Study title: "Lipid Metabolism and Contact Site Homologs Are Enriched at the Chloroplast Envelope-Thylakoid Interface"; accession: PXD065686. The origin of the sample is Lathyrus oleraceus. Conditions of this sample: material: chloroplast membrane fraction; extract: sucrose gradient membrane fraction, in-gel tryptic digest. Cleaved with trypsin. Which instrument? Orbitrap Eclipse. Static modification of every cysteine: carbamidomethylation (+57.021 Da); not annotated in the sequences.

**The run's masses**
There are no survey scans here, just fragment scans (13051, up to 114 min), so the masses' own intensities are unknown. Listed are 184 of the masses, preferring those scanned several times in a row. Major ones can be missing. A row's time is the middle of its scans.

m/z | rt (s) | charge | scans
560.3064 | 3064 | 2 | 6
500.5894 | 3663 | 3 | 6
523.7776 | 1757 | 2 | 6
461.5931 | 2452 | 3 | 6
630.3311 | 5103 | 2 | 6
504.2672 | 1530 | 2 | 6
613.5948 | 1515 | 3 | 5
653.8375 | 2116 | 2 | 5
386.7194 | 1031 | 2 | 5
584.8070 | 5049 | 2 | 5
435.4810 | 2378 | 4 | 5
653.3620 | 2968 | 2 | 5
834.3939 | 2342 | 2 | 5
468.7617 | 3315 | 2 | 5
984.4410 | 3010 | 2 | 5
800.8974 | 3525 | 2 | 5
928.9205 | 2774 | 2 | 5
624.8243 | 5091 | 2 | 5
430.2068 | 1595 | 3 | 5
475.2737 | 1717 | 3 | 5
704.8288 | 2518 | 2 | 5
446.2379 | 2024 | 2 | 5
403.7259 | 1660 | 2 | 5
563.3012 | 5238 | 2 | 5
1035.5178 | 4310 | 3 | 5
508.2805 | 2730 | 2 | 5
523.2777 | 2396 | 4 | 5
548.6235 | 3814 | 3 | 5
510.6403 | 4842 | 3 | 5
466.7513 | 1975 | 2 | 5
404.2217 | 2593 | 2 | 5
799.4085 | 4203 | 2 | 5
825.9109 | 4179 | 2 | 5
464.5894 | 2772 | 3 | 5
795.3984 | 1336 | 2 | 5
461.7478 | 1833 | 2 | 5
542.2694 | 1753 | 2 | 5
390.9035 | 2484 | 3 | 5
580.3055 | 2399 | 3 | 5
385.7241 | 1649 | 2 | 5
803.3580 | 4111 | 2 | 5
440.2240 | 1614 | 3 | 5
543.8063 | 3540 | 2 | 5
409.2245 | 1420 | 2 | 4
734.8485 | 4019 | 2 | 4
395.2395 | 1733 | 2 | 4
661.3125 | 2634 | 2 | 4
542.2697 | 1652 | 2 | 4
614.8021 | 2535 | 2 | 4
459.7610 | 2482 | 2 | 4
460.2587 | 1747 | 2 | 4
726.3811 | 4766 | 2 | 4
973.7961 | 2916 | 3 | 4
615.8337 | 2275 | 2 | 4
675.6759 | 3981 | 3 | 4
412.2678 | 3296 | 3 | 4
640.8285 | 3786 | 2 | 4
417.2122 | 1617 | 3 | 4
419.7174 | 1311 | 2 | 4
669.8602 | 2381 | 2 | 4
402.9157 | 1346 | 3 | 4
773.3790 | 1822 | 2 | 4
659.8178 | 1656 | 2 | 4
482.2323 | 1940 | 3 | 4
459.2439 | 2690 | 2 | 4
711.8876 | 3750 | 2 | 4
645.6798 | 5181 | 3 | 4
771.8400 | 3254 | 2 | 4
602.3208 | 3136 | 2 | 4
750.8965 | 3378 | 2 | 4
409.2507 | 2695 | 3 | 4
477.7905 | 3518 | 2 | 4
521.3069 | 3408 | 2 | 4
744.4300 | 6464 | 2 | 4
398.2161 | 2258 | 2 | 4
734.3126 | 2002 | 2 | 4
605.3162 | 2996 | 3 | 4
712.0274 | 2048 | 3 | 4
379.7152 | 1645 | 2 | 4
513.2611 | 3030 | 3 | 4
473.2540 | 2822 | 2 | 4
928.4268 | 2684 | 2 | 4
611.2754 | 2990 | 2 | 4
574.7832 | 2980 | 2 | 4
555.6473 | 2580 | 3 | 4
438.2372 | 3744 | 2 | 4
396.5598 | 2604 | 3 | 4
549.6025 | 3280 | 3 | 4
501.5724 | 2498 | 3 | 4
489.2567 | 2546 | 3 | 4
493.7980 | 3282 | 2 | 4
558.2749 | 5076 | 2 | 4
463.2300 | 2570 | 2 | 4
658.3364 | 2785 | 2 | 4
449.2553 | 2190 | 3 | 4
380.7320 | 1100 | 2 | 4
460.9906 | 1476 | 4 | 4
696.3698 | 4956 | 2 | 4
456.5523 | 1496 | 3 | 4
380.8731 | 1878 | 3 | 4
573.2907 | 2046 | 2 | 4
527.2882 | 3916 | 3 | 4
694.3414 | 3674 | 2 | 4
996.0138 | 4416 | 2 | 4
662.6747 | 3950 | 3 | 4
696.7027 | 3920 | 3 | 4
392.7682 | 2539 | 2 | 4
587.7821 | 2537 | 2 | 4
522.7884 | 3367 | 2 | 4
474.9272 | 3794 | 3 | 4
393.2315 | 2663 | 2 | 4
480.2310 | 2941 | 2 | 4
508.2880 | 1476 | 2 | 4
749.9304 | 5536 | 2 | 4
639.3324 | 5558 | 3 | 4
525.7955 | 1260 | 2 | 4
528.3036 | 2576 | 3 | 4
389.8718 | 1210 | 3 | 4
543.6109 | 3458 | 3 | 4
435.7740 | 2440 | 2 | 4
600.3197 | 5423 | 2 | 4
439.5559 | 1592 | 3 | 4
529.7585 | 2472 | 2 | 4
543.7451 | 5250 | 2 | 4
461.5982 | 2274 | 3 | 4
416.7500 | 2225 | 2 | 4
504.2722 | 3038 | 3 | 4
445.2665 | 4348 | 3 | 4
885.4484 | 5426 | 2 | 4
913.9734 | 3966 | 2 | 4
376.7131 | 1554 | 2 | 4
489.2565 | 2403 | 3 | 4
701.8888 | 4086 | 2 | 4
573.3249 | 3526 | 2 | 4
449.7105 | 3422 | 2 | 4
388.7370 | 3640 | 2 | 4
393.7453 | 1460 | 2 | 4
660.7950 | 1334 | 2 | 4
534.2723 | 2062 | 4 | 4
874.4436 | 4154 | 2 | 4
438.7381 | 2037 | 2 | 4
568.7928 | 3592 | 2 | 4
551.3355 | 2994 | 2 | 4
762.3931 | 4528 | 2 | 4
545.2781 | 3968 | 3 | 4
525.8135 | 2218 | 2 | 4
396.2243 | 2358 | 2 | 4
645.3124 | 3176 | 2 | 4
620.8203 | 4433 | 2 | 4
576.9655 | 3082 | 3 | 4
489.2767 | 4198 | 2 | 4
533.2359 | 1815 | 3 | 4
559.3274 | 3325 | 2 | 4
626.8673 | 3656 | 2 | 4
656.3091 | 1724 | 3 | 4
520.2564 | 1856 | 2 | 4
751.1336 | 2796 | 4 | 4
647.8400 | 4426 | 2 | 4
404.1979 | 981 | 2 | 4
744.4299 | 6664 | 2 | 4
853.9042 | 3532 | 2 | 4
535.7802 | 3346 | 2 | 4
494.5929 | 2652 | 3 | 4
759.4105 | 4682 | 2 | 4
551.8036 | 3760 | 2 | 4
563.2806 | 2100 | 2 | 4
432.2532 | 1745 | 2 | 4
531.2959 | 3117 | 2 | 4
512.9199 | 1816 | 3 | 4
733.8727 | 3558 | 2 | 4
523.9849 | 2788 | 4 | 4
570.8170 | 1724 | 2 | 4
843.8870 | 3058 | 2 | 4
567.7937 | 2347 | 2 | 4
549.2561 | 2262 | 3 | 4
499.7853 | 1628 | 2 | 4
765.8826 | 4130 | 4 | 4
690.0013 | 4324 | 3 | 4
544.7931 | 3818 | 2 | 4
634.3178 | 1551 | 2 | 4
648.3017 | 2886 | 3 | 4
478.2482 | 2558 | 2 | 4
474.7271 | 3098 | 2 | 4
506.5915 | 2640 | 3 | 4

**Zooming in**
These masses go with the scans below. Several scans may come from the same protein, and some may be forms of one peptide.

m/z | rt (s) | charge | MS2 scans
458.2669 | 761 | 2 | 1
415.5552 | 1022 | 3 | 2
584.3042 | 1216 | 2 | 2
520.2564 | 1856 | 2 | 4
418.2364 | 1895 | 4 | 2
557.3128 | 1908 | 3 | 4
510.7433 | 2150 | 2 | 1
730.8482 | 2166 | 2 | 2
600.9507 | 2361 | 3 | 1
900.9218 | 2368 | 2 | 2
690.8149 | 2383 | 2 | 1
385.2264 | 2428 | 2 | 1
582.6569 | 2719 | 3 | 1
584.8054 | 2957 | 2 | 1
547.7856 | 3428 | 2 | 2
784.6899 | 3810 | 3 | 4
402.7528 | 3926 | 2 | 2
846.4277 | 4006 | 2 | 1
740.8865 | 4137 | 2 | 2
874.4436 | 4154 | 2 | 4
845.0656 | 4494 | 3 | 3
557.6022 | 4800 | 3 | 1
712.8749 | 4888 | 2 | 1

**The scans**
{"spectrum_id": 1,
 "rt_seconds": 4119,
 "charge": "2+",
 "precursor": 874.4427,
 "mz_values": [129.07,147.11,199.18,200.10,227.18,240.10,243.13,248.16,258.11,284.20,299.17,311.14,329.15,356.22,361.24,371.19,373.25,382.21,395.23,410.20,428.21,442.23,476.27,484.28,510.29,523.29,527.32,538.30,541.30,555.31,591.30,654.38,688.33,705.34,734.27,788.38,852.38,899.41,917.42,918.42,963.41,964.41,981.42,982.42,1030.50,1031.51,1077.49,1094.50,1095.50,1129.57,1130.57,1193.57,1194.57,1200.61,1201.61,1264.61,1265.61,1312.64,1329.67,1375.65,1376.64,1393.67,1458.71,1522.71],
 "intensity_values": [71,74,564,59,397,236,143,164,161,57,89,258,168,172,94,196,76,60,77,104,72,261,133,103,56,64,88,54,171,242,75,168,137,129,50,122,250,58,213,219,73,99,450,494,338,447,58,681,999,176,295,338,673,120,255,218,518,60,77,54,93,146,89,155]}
Proposed peptide: ILEQAVLEM[Oxidation]NDDLTK
Confidence: 0.99
From: Membrane-associated protein VIPP1, chloroplastic (VIPP1, Q03943)
Fragment assignments: y1 (147.11), a2 (199.18), b2 (227.18), y2 (248.16), AVL internal (284.20), QAV internal (299.17), EQA-H2O internal (311.14), EQA internal (329.15), b3 (356.22), y3 (361.24), LEQ internal (371.19), EQAV internal (428.21), LEQA internal (442.23), y4 (476.27), b4 (484.28), a5 (527.32), b5 (555.31), y5 (591.30), b6 (654.38), y6 (705.34), y7-CH4SO (788.38), y7 (852.38), y8-CH4SO (917.42), y8-CH4SO isotope (918.42), y8-H2O (963.41), y8 (981.42), y8 isotope (982.42), y9-CH4SO (1030.50), y9 (1094.50), y10-CH4SO (1129.57), y10 (1193.57), y11-CH4SO (1200.61), y11 (1264.61), y12-NH3 (1375.65)

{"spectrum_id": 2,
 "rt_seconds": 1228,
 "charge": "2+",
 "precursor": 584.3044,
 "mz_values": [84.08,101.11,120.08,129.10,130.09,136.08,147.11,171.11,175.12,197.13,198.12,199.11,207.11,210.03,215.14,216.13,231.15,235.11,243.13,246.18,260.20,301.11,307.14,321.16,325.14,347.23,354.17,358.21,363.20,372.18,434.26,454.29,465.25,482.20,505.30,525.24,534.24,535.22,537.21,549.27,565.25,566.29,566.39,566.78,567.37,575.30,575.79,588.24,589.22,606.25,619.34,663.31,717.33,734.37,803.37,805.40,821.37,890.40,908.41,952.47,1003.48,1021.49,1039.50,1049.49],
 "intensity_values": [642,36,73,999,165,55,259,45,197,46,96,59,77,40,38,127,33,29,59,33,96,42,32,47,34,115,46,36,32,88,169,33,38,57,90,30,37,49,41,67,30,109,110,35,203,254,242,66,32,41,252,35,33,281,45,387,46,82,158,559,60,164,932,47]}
Proposed peptide: KSFADNASSLK
Confidence: 0.99
From: Membrane-associated protein VIPP1, chloroplastic (VIPP1, Q03943)
Fragment assignments: imm(K-NH3) (84.08), a1 (101.11), imm(F) (120.08), y1-H2O (129.10), y1-NH3 (130.09), y1 (147.11), b2-H2O (198.12), b2-NH3 (199.11), SF-CO internal (207.11), b2 (216.13), SF internal (235.11), y2 (260.20), ADN internal (301.11), y3 (347.23), b3 (363.20), y4 (434.26), y5 (505.30), b5 (549.27), p-H2O++ (575.30), p-NH3++ (575.79), y6 (619.34), b6 (663.31), y7 (734.37), b8-H2O (803.37), y8 (805.40), b8 (821.37), b9-H2O (890.40), b9 (908.41), y9 (952.47), b10-H2O (1003.48), b10 (1021.49), y10 (1039.50)

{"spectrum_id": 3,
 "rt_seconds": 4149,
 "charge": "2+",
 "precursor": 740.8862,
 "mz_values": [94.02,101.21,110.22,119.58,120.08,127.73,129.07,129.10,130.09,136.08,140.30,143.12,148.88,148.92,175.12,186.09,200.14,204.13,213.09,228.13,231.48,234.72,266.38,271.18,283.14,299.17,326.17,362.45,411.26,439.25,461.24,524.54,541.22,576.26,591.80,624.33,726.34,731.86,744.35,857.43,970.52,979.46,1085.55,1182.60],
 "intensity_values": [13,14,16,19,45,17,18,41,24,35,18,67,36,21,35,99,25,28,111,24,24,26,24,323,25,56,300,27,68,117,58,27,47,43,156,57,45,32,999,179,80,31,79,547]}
Proposed peptide: AGGIPDIIPADQEGK
Confidence: 0.99
From: Sulfoquinovosyl transferase sqd2 (KIW84_034248, A0A9D4XY39)
Fragment assignments: b2 (129.07), y1-H2O (129.10), y1-NH3 (130.09), b3 (186.09), y2 (204.13), PD internal (213.09), GGI internal (228.13), a4 (271.18), b4 (299.17), IPD internal (326.17), IPDI internal (439.25), y4 (461.24), PADQE internal (541.22), y5 (576.26), y11++ (591.80), b7 (624.33), y7-H2O (726.34), y7 (744.35), y8 (857.43), y9 (970.52), y10 (1085.55), y11 (1182.60)

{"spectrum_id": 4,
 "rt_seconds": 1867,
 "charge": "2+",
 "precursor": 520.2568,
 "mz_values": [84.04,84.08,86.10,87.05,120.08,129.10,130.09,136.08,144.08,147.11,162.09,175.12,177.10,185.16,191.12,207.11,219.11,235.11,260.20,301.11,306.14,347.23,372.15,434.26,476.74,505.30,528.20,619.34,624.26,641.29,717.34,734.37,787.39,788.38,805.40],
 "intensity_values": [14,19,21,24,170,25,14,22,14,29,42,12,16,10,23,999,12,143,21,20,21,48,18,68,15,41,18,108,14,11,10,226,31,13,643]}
Against scan 2, this peptide measures about 128.10 Da lighter. Shared peaks include that scan's y1, y2, y3, y4, y5, y6, y7 and y8. Shifted by that mass: scan 2's b3 to 235.11 (b2 here).
Proposed peptide: SFADNASSLK
Confidence: 0.99
From: Membrane-associated protein VIPP1, chloroplastic (VIPP1, Q03943)
Fragment assignments: imm(K-NH3) (84.08), imm(L/I) (86.10), imm(N) (87.05), imm(F) (120.08), y1-H2O (129.10), y1-NH3 (130.09), y1 (147.11), FA-CO internal (191.12), a2 (207.11), FA internal (219.11), b2 (235.11), y2 (260.20), ADN internal (301.11), b3 (306.14), y3 (347.23), ADNA internal (372.15), y4 (434.26), y9++ (476.74), y5 (505.30), y6 (619.34), y7-NH3 (717.34), y7 (734.37), y8-H2O (787.39), y8-NH3 (788.38), y8 (805.40)

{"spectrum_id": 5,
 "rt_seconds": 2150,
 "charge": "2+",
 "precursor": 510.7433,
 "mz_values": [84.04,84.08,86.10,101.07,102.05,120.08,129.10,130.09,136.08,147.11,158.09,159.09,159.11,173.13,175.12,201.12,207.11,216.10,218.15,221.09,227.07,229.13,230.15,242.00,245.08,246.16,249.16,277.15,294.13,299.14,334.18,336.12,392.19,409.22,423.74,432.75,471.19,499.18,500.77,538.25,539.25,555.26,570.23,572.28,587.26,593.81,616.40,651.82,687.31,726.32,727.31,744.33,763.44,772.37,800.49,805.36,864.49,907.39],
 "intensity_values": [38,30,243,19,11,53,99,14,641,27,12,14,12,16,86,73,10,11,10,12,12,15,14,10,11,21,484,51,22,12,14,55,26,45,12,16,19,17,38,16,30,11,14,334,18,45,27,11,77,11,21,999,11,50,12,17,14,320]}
Proposed peptide: LYGDYYAR
Confidence: 0.99
From: Protein-S-isoprenylcysteine O-methyltransferase (KIW84_044580, A0A9D4XKX7)
Fragment assignments: imm(L/I) (86.10), imm(Y) (136.08), y1-NH3 (158.09), y1 (175.12), YG internal (221.09), y2-NH3 (229.13), y2 (246.16), a2 (249.16), b2 (277.15), b3 (334.18), YGD internal (336.12), y3-NH3 (392.19), y3 (409.22), YGDY internal (499.18), y4-NH3 (555.26), y4 (572.28), y5 (687.31), y6-H2O (726.32), y6-NH3 (727.31), y6 (744.33), y7 (907.39)

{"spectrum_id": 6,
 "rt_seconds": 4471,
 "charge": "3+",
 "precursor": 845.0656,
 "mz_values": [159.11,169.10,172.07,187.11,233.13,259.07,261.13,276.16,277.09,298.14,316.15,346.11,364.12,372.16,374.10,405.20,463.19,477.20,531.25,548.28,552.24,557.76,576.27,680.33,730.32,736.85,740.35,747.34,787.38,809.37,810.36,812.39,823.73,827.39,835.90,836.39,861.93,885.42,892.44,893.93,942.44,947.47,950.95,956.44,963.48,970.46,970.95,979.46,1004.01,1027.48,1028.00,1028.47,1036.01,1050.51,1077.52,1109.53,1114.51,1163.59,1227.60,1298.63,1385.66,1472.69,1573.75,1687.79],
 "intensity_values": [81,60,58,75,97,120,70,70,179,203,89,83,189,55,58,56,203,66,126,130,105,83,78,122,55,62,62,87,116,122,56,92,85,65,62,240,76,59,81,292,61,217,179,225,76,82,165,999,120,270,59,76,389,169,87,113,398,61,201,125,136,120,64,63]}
Proposed peptide: VSEM[Oxidation]LGNVNTSSALSAFEKM[Oxidation]EEK
Confidence: 0.99
From: Membrane-associated protein VIPP1, chloroplastic (VIPP1, Q03943)
Fragment assignments: a2 (159.11), b2-H2O (169.10), GN internal (172.07), b2 (187.11), M[Oxidation]L-CO internal (233.13), EM[Oxidation]-H2O internal (259.07), M[Oxidation]L internal (261.13), y2 (276.16), EM[Oxidation] internal (277.09), b3-H2O (298.14), b3 (316.15), SEM[Oxidation]-H2O internal (346.11), SEM[Oxidation] internal (364.12), y3 (405.20), b4 (463.19), SEM[Oxidation]L internal (477.20), a5 (548.28), y4 (552.24), y9++ (557.76), b5 (576.27), y5 (680.33), b7-NH3 (730.32), y13++ (736.85), b7 (747.34), y14++ (787.38), y6 (809.37), p-CH4SO+++ (823.73), y16-CH4SO++ (861.93), y16-NH3++ (885.42), y7-CH4SO (892.44), y16++ (893.93), b9-H2O (942.44), y18-CH4SO++ (947.47), y17++ (950.95), y7 (956.44), y8-CH4SO (963.48), y18-H2O++ (970.46), y18-NH3++ (970.95), y18++ (979.46), y19-CH4SO++ (1004.01), y8 (1027.48), y19++ (1036.01), y9-CH4SO (1050.51), y20-CH4SO++ (1077.52), y20++ (1109.53), y9 (1114.51), y10-CH4SO (1163.59), y10 (1227.60), y11 (1298.63), y12 (1385.66), y13 (1472.69), y14 (1573.75), y15 (1687.79)

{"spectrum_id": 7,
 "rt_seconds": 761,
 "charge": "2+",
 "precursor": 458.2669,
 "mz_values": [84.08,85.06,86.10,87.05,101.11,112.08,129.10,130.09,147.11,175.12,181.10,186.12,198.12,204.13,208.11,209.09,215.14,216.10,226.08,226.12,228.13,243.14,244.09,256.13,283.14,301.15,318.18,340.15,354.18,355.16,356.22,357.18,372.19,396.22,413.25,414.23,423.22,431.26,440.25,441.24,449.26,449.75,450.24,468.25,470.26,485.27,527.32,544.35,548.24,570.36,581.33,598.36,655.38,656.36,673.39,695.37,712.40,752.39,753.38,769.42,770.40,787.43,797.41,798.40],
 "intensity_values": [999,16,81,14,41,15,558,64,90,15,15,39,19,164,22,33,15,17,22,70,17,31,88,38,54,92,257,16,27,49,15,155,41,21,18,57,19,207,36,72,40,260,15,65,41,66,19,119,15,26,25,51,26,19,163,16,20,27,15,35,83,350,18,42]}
Proposed peptide: KNEIINGK
Confidence: 0.99
From: Rieske domain-containing protein (KIW84_025467, A0A9D5BDL3)
Fragment assignments: imm(K-NH3) (84.08), imm(L/I) (86.10), imm(N) (87.05), a1 (101.11), y1-H2O (129.10), y1-NH3 (130.09), y1 (147.11), y2-H2O (186.12), y2 (204.13), NE-CO internal (216.10), NE-H2O internal (226.08), b2-NH3 (226.12), IN internal (228.13), b2 (243.14), NE internal (244.09), y3-NH3 (301.15), y3 (318.18), b3-H2O (354.18), b3-NH3 (355.16), NEI internal (357.18), b3 (372.19), y4-H2O (413.25), y4-NH3 (414.23), y4 (431.26), p-H2O++ (449.26), p-NH3++ (449.75), b4-NH3 (468.25), NEII internal (470.26), b4 (485.27), y5-NH3 (527.32), y5 (544.35), a5 (570.36), b5-NH3 (581.33), b5 (598.36), y6-H2O (655.38), y6-NH3 (656.36), y6 (673.39), b6-NH3 (695.37), b6 (712.40), b7-NH3 (752.39), b7 (769.42), y7-NH3 (770.40), y7 (787.43)

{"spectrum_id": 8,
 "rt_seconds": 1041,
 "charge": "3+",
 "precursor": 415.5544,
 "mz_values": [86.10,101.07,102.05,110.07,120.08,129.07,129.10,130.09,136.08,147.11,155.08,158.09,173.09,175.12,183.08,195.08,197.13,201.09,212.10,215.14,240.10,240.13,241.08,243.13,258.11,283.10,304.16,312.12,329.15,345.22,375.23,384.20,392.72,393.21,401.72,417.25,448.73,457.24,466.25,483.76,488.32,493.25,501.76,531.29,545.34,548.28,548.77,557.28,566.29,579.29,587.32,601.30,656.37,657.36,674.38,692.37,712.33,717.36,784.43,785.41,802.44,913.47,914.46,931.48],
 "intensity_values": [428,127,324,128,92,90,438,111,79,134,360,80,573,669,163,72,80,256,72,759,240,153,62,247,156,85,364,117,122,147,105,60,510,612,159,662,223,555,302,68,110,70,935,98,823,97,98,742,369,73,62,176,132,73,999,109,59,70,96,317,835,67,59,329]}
Proposed peptide: LEAEQEKLER
Confidence: 0.99
From: Protein PLASTID TRANSCRIPTIONALLY ACTIVE 12 (KIW84_015143, A0A9D5H068)
Fragment assignments: imm(L/I) (86.10), imm(Q) (101.07), imm(E) (102.05), y1-NH3 (158.09), EA-CO internal (173.09), y1 (175.12), EA-H2O internal (183.08), EA internal (201.09), a2 (215.14), EQ-H2O internal (240.10), b2 (243.13), EQ internal (258.11), y2 (304.16), AEQ internal (329.15), y6-H2O++ (392.72), y6-NH3++ (393.21), y6++ (401.72), y3 (417.25), y7-H2O++ (457.24), y7++ (466.25), y8-NH3++ (493.25), y8++ (501.76), y4 (545.34), y9-H2O++ (557.28), y9++ (566.29), y5-H2O (656.37), y5-NH3 (657.36), y5 (674.38), y6-H2O (784.43), y6-NH3 (785.41), y6 (802.44), y7-H2O (913.47), y7-NH3 (914.46), y7 (931.48)

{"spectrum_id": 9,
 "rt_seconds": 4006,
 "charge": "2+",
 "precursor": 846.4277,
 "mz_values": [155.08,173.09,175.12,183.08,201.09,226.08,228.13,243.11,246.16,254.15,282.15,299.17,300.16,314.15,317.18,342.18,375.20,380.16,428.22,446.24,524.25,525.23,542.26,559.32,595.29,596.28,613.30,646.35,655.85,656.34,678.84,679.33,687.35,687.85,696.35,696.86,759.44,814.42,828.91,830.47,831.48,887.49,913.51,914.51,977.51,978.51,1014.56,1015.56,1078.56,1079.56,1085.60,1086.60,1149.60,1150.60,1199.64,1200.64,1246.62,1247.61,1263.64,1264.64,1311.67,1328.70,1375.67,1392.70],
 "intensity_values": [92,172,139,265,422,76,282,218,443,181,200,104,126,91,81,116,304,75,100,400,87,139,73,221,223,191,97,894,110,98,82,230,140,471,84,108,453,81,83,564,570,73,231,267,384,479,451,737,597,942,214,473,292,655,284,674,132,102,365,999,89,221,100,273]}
Proposed peptide: unidentified

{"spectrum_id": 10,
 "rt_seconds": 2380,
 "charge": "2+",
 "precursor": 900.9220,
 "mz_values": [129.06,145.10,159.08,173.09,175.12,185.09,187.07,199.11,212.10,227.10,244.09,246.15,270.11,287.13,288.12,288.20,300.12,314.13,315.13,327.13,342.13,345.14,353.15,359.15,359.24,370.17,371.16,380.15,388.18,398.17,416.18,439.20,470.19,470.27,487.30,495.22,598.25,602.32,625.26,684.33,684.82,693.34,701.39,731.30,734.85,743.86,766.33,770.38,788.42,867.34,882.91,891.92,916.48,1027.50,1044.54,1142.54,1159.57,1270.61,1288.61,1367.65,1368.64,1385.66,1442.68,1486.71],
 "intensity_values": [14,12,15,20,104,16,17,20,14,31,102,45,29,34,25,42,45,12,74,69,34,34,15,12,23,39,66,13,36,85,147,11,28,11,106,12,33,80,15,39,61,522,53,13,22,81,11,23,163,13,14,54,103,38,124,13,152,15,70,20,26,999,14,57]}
Proposed peptide: GADATPEDQQSVDQIAR
Confidence: 0.99
From: Plastid-lipid-associated protein 4 (KIW84_015819, A0A9D5BRU4)
Fragment assignments: b2 (129.06), AT-CO internal (145.10), AD-CO internal (159.08), AT internal (173.09), y1 (175.12), AD internal (187.07), TP internal (199.11), PE internal (227.10), b3 (244.09), y2 (246.15), DAT-H2O internal (270.11), a4 (287.13), DAT internal (288.12), b4 (315.13), PED internal (342.13), ADAT internal (359.15), y3 (359.24), a5 (388.18), b5-H2O (398.17), b5 (416.18), PEDQ internal (470.19), y4-NH3 (470.27), y4 (487.30), PEDQQ internal (598.25), y5 (602.32), y12-H2O++ (684.33), y12-NH3++ (684.82), y12++ (693.34), y6 (701.39), y13-H2O++ (734.85), y13++ (743.86), y14-H2O++ (770.38), y7 (788.42), b9-H2O (867.34), p-H2O++ (891.92), y8 (916.48), y9 (1044.54), y10-NH3 (1142.54), y10 (1159.57), y11-H2O (1270.61), y11 (1288.61), y12-H2O (1367.65), y12-NH3 (1368.64), y12 (1385.66), y13 (1486.71)

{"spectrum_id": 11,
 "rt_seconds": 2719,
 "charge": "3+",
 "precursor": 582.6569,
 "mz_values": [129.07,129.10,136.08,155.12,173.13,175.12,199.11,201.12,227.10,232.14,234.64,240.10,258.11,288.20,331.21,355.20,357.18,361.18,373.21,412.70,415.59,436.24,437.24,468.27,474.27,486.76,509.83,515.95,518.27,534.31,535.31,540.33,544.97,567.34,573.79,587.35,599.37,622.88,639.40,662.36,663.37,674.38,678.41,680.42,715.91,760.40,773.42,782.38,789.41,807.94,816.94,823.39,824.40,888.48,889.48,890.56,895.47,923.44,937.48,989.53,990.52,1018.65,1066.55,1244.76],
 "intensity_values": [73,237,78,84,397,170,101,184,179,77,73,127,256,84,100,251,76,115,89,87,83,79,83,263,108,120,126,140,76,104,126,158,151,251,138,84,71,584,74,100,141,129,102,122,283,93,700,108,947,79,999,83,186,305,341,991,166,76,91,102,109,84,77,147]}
Proposed peptide: LSN[Deamidated]GEPEKPLIVHVGR
Confidence: 0.99
From: Sulfoquinovosyl transferase sqd2 (KIW84_034248, A0A9D4XY39)
Fragment assignments: a2 (173.13), y1 (175.12), EP-CO internal (199.11), b2 (201.12), EP internal (227.10), y2 (232.14), y4++ (234.64), y3 (331.21), PEK internal (355.20), y4 (468.27), y9++ (509.83), y14+++ (515.95), y15+++ (544.97), y5 (567.34), y11++ (622.88), y6 (680.42), y13++ (715.91), y14++ (773.42), y15-H2O++ (807.94), y15++ (816.94), y8 (890.56), y9 (1018.65), b10 (1066.55), y11 (1244.76)

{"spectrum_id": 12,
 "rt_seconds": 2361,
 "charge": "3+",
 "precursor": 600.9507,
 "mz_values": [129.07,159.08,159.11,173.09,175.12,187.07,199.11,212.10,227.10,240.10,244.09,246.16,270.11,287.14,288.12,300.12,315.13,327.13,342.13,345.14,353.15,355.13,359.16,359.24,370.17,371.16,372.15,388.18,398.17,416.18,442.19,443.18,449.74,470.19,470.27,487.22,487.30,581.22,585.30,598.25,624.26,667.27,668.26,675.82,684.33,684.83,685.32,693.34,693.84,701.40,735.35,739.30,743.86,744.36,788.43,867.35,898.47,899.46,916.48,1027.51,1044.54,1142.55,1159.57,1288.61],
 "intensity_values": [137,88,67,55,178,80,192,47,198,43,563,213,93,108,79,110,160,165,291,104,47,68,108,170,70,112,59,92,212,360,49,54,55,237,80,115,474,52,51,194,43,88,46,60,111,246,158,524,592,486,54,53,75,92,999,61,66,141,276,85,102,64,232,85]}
Same neutral mass as scan 10, in a different charge state and at about the same time. The peaks in common include that scan's y6, y7, y8, y9, y10, y11, y12++ and y13++.
Proposed peptide: GADATPEDQQSVDQIAR
Confidence: 0.99
From: Plastid-lipid-associated protein 4 (KIW84_015819, A0A9D5BRU4)
Fragment assignments: b2 (129.07), AD-CO internal (159.08), AT internal (173.09), y1 (175.12), AD internal (187.07), TP internal (199.11), PE internal (227.10), b3 (244.09), y2 (246.16), DAT-H2O internal (270.11), a4 (287.14), DAT internal (288.12), b4 (315.13), PED internal (342.13), ADAT internal (359.16), y3 (359.24), DQQ internal (372.15), a5 (388.18), b5-H2O (398.17), b5 (416.18), y8-H2O++ (449.74), PEDQ internal (470.19), y4-NH3 (470.27), y4 (487.30), y5-NH3 (585.30), PEDQQ internal (598.25), b7-H2O (624.26), y12-H2O++ (684.33), y12-NH3++ (684.83), y12++ (693.34), y12++ isotope (693.84), y6 (701.40), y13-NH3++ (735.35), b8-H2O (739.30), y13++ (743.86), y13++ isotope (744.36), y7 (788.43), b9-H2O (867.35), y8-H2O (898.47), y8-NH3 (899.46), y8 (916.48), y9-NH3 (1027.51), y9 (1044.54), y10-NH3 (1142.55), y10 (1159.57), y11 (1288.61)

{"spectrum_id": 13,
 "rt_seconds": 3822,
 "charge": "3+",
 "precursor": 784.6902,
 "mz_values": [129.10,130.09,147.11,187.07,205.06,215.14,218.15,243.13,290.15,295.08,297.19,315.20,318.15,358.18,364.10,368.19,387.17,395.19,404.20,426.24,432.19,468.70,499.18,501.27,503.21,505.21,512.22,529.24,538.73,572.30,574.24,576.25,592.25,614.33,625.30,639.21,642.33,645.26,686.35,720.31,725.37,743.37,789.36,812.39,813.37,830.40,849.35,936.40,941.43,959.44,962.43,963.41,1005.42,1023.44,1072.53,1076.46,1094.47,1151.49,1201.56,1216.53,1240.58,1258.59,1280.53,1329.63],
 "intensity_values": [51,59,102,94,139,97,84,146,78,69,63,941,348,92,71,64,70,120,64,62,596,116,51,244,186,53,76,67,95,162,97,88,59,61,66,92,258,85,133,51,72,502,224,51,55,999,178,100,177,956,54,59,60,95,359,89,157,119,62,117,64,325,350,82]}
Proposed peptide: not identified

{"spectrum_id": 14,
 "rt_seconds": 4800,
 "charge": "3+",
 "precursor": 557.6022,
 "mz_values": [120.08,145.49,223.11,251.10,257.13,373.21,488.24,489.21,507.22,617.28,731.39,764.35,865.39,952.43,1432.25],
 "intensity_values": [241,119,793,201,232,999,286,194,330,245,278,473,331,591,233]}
Proposed peptide: SYANALVSTFEDPEK
Confidence: 0.99
From: Membrane-associated protein VIPP1, chloroplastic (VIPP1, Q03943)
Fragment assignments: imm(F) (120.08), a2 (223.11), b2 (251.10), ANA internal (257.13), y3 (373.21), y4 (488.24), b5-H2O (489.21), b5 (507.22), y5 (617.28), y6 (764.35), y7 (865.39), y8 (952.43)

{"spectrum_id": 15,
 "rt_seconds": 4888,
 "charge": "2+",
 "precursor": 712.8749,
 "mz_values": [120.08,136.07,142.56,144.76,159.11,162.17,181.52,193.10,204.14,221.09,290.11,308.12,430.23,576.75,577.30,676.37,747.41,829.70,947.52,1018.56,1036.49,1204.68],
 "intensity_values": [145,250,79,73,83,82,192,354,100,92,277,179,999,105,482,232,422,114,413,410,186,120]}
Proposed peptide: GYSVASLAVFPGEK
Confidence: 0.99
From: Stress-response A/B barrel domain-containing protein (KIW84_040625, A0A9D4X7K7)
Fragment assignments: imm(F) (120.08), imm(Y) (136.07), a2 (193.10), b2 (221.09), b3-H2O (290.11), b3 (308.12), y4 (430.23), y5 (577.30), y6 (676.37), y7 (747.41), y9 (947.52), y10 (1018.56)

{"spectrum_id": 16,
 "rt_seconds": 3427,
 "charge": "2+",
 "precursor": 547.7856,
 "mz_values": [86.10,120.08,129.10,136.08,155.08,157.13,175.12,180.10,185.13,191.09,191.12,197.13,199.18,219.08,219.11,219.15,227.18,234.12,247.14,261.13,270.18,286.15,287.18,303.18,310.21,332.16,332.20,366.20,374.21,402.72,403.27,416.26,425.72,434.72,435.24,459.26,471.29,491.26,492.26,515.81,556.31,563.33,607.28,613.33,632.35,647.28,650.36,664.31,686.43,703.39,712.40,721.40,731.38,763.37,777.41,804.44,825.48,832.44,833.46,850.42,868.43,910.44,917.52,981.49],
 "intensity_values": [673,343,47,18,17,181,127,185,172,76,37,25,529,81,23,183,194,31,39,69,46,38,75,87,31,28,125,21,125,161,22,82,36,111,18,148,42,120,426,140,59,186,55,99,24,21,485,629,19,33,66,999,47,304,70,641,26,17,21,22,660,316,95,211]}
Proposed peptide: IAFVGDGPYR
Confidence: 0.99
From: Sulfoquinovosyl transferase sqd2 (KIW84_034248, A0A9D4XY39)
Fragment assignments: imm(L/I) (86.10), imm(F) (120.08), imm(Y) (136.08), a2 (157.13), y1 (175.12), b2 (185.13), b3 (332.20), y3 (435.24), y4 (492.26), y5 (607.28), y6-NH3 (647.28), y6 (664.31), y7 (763.37), y8 (910.44)
Probable co-eluting peptide: ILM[Oxidation]ASFIQR (2+), giving b2 (227.18), y2 (303.18), b3 (374.21), y3 (416.26), y4 (563.33), y5 (650.36), y6 (721.40), y7 (868.43)

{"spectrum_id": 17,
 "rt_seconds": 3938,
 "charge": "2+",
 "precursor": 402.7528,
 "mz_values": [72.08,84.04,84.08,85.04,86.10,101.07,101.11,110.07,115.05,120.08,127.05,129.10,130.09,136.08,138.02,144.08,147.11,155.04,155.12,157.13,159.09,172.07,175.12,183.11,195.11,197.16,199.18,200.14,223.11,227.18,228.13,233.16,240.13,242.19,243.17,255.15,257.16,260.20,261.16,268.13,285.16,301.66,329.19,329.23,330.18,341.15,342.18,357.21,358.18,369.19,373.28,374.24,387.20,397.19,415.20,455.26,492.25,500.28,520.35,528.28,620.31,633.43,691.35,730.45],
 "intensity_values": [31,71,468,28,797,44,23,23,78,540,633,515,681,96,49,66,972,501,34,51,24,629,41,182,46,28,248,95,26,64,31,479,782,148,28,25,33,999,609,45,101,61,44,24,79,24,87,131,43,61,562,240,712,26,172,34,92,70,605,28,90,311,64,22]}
Proposed peptide: GNLFILK
Confidence: 0.99
From: Plastid-lipid-associated protein 4 (KIW84_015819, A0A9D5BRU4)
Fragment assignments: imm(K-NH3) (84.08), imm(L/I) (86.10), imm(K) (101.11), imm(F) (120.08), y1-H2O (129.10), y1-NH3 (130.09), a2 (144.08), y1 (147.11), b2-NH3 (155.04), b2 (172.07), IL-CO internal (199.18), NL-CO internal (200.14), IL internal (227.18), NL internal (228.13), LF-CO internal (233.16), y2-H2O (242.19), y2-NH3 (243.17), a3 (257.16), y2 (260.20), LF internal (261.16), b3-NH3 (268.13), b3 (285.16), y3 (373.28), y6++ (374.24), b4-NH3 (415.20), y4 (520.35), b5-NH3 (528.28), y5 (633.43), y6-NH3 (730.45)

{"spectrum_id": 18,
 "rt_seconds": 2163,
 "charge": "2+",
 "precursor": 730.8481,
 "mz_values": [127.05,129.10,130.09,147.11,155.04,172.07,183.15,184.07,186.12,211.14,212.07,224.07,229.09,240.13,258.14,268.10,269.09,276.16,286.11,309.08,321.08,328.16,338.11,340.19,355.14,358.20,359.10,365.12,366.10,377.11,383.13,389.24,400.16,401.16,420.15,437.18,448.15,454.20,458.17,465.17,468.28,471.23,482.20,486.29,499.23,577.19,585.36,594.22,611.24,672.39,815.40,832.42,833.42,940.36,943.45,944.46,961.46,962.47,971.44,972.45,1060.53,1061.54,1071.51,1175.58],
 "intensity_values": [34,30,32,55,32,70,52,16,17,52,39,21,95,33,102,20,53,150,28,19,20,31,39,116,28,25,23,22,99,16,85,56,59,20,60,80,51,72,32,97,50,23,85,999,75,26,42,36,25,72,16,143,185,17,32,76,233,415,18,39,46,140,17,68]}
Proposed peptide: not identified

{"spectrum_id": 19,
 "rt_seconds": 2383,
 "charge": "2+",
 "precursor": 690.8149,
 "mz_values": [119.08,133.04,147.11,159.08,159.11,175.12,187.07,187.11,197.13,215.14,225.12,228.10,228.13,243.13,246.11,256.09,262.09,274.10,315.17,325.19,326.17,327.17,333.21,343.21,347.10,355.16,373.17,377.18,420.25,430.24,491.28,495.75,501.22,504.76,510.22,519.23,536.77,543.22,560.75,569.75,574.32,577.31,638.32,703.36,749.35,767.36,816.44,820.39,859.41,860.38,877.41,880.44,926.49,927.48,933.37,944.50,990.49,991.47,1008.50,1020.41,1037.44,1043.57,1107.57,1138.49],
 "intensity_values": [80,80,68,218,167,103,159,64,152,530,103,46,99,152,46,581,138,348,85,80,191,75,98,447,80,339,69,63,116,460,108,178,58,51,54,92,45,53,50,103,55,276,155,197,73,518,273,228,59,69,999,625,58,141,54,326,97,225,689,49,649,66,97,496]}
Proposed peptide: ELTCGENFSPAR
Confidence: 0.99
From: Stress-response A/B barrel domain-containing protein (KIW84_040625, A0A9D4X7K7)
Fragment assignments: imm(C(cam)) (133.04), y1 (175.12), a2 (215.14), b2-H2O (225.12), b2 (243.13), TC internal (262.09), b3-H2O (326.17), y3 (343.21), CGE internal (347.10), y4 (430.24), y9-H2O++ (510.22), y9++ (519.23), b5-H2O (543.22), y10-H2O++ (560.75), y10++ (569.75), y5 (577.31), y7 (820.39), y8-H2O (859.41), y8-NH3 (860.38), y8 (877.41), b8-H2O (933.37), b9-H2O (1020.41), y9 (1037.44), y10 (1138.49)
Probable co-eluting peptide: DASVQIEM[Oxidation]ASSVK (2+), giving y1 (147.11), b2 (187.07), b3 (274.10), y3 (333.21), b4 (373.17), y4 (420.25), y5 (491.28), y6 (638.32), y7 (767.36), y8 (880.44), y9 (1008.50), y10 (1107.57)

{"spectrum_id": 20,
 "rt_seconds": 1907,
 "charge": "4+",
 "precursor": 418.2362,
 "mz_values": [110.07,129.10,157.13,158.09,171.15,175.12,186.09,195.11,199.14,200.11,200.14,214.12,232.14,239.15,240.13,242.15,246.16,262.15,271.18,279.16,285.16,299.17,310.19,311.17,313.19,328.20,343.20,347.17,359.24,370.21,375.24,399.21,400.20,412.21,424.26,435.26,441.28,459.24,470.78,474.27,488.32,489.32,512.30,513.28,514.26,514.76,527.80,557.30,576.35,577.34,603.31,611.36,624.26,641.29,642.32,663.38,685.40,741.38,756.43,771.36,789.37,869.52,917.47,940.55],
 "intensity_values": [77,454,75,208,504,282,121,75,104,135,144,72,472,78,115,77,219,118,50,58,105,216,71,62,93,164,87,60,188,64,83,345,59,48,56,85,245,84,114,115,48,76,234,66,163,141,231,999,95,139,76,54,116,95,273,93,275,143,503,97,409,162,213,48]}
Proposed peptide: KAQLALQKGEEDLAR
Confidence: 0.99
From: Membrane-associated protein VIPP1, chloroplastic (VIPP1, Q03943)
Fragment assignments: y1-NH3 (158.09), y1 (175.12), b2 (200.14), y2 (246.16), b3-H2O (310.19), b3-NH3 (311.17), b3 (328.20), y3 (359.24), b4-NH3 (424.26), b4 (441.28), y8++ (459.24), y4 (474.27), y9-H2O++ (514.26), y9-NH3++ (514.76), y5 (603.31), y7-H2O (771.36), y7 (789.37), y8 (917.47)
Probable co-eluting peptide: VVNALAKPIDGR (3+), giving b2 (199.14), y2 (232.14), b3 (313.19), y3 (347.17), y5 (557.30), y6 (685.40), y7 (756.43), y8 (869.52), y9 (940.55)

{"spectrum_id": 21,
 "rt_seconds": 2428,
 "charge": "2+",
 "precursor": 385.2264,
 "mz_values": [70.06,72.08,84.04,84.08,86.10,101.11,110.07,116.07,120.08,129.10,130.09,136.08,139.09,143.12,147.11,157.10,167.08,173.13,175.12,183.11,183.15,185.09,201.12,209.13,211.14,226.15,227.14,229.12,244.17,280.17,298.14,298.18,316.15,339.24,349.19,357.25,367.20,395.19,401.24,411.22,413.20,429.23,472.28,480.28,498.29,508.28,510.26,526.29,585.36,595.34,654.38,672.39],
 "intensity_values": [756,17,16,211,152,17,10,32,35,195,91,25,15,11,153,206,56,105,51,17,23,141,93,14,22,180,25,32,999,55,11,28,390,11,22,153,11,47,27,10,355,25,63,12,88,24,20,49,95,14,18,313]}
Proposed peptide: PSLDLPK
Confidence: 0.90
Fragment assignments: imm(P) (70.06), imm(K-NH3) (84.08), imm(L/I) (86.10), imm(K) (101.11), y1-H2O (129.10), y1-NH3 (130.09), y1 (147.11), a2 (157.10), b2-H2O (167.08), SL-CO internal (173.13), SL-H2O internal (183.11), LP-CO internal (183.15), b2 (185.09), SL internal (201.12), LP internal (211.14), y2-H2O (226.15), y2-NH3 (227.14), LD internal (229.12), y2 (244.17), b3-H2O (280.17), SLD-H2O internal (298.14), b3 (298.18), SLD internal (316.15), y3-H2O (339.24), y3 (357.25), b4-H2O (395.19), b4 (413.20), SLDL internal (429.23), y4 (472.28), a5 (498.29), b5-H2O (508.28), b5 (526.29), y5 (585.36), y6-H2O (654.38), y6 (672.39)

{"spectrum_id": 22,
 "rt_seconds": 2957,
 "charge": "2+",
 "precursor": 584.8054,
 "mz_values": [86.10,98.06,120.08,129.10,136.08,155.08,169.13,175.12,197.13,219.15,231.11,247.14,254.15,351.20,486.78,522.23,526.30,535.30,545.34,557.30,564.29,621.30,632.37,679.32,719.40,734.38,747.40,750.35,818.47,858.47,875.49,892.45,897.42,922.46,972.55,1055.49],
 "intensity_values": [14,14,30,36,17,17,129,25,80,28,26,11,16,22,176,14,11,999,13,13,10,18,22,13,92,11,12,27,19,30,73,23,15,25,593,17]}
Proposed peptide: VFSTLVAEM[Oxidation]R
Confidence: 0.90
From: Zeta toxin domain-containing protein (KIW84_063677, A0A9D4WAH3)
Fragment assignments: imm(L/I) (86.10), imm(F) (120.08), y1 (175.12), a2 (219.15), b2 (247.14), y4 (522.23), y5-CH4SO (557.30), y5 (621.30), y6 (734.38), y8-CH4SO (858.47), y8 (922.46)
Probable co-eluting peptide: VPPGVSSGSILR (2+), giving b2 (197.13), b4 (351.20), y5 (545.34), y6 (632.37), y7 (719.40), y8 (818.47), y9 (875.49), y10 (972.55)

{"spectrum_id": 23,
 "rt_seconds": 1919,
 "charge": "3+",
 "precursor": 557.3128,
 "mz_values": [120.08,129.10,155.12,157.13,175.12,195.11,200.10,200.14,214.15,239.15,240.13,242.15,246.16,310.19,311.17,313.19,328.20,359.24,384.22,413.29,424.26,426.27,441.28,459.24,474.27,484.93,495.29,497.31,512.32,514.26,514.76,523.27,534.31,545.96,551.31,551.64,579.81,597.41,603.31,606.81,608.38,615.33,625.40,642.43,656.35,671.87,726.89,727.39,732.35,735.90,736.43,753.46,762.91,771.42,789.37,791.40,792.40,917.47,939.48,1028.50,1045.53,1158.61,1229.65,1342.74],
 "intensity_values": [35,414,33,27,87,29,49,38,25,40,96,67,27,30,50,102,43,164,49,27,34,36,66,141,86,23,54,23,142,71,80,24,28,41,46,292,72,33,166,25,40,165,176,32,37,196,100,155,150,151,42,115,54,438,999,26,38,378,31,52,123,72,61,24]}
The same neutral mass as scan 20, at another charge and at about the same time. Recurring here: that scan's y1, y2, y3, y4, y5, y7, y8 and y8++.
Proposed peptide: KAQLALQKGEEDLAR
Confidence: 0.99
From: Membrane-associated protein VIPP1, chloroplastic (VIPP1, Q03943)
Fragment assignments: y1 (175.12), AQ internal (200.10), b2 (200.14), QL-CO internal (214.15), QL internal (242.15), y2 (246.16), b3-H2O (310.19), b3-NH3 (311.17), AQL internal (313.19), b3 (328.20), y3 (359.24), AQLA internal (384.22), a4 (413.29), b4-NH3 (424.26), QLAL internal (426.27), b4 (441.28), y8++ (459.24), y4 (474.27), b5-NH3 (495.29), b5 (512.32), y9-H2O++ (514.26), y9-NH3++ (514.76), y9++ (523.27), b10++ (534.31), p-H2O+++ (551.31), p-NH3+++ (551.64), y10++ (579.81), a6 (597.41), y5 (603.31), y11-NH3++ (606.81), b6-NH3 (608.38), y11++ (615.33), b6 (625.40), b12++ (656.35), y12++ (671.87), y13-H2O++ (726.89), y13-NH3++ (727.39), y6 (732.35), y13++ (735.90), b7-NH3 (736.43), b7 (753.46), y14-NH3++ (762.91), y14++ (771.42), y7 (789.37), y8 (917.47), y9-NH3 (1028.50), y9 (1045.53), y10 (1158.61), y11 (1229.65), y12 (1342.74)

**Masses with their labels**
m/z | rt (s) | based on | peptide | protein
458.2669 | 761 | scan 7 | KNEIINGK | Rieske domain-containing protein (A0A9D5BDL3)
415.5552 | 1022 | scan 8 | LEAEQEKLER | Protein PLASTID TRANSCRIPTIONALLY ACTIVE 12 (A0A9D5H068)
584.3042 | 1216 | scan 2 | KSFADNASSLK | VIPP1
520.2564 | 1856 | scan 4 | SFADNASSLK | VIPP1
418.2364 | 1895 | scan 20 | KAQLALQKGEEDLAR | VIPP1
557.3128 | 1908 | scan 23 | KAQLALQKGEEDLAR | VIPP1
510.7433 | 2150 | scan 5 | LYGDYYAR | Protein-S-isoprenylcysteine O-methyltransferase (A0A9D4XKX7)
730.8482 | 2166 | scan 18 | no label | -
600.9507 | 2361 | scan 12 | GADATPEDQQSVDQIAR | Plastid-lipid-associated protein 4 (A0A9D5BRU4)
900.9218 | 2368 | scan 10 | GADATPEDQQSVDQIAR | Plastid-lipid-associated protein 4 (A0A9D5BRU4)
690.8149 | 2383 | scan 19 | ELTCGENFSPAR | Stress-response A/B barrel domain-containing protein (A0A9D4X7K7)
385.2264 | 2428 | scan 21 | PSLDLPK | -
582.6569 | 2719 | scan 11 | LSN[Deamidated]GEPEKPLIVHVGR | Sulfoquinovosyl transferase sqd2 (A0A9D4XY39)
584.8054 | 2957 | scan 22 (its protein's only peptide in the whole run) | VFSTLVAEM[Oxidation]R | Zeta toxin domain-containing protein (A0A9D4WAH3) (rests on one peptide)
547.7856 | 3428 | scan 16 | IAFVGDGPYR | Sulfoquinovosyl transferase sqd2 (A0A9D4XY39)
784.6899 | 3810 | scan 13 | no label | -
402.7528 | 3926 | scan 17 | GNLFILK | Plastid-lipid-associated protein 4 (A0A9D5BRU4)
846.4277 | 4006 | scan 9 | no label | -
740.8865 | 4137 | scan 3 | AGGIPDIIPADQEGK | Sulfoquinovosyl transferase sqd2 (A0A9D4XY39)
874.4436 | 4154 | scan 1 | ILEQAVLEM[Oxidation]NDDLTK | VIPP1
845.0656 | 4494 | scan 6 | VSEM[Oxidation]LGNVNTSSALSAFEKM[Oxidation]EEK | VIPP1
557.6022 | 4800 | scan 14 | SYANALVSTFEDPEK | VIPP1
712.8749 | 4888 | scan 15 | GYSVASLAVFPGEK | Stress-response A/B barrel domain-containing protein (A0A9D4X7K7)

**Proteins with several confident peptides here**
- Scans 1, 2, 4, 6, 14, 20 and 23: 6 peptides of Membrane-associated protein VIPP1, chloroplastic (VIPP1, Q03943). These scans cover residues 73-102, 134-148, 155-165 and 212-234 of its 323 residues.
- Scans 3, 11 and 16: 3 peptides of Sulfoquinovosyl transferase sqd2 (KIW84_034248, A0A9D4XY39). These scans cover residues 301-316, 338-347 and 408-422 of its 511 residues.
- Scans 10, 12 and 17: 2 peptides of Plastid-lipid-associated protein 4 (KIW84_015819, A0A9D5BRU4). These scans cover residues 91-107 and 229-235 of its 245 residues.
- Scans 15 and 19: 2 peptides of Stress-response A/B barrel domain-containing protein (KIW84_040625, A0A9D4X7K7). These scans cover residues 192-203 and 206-219 of its 263 residues.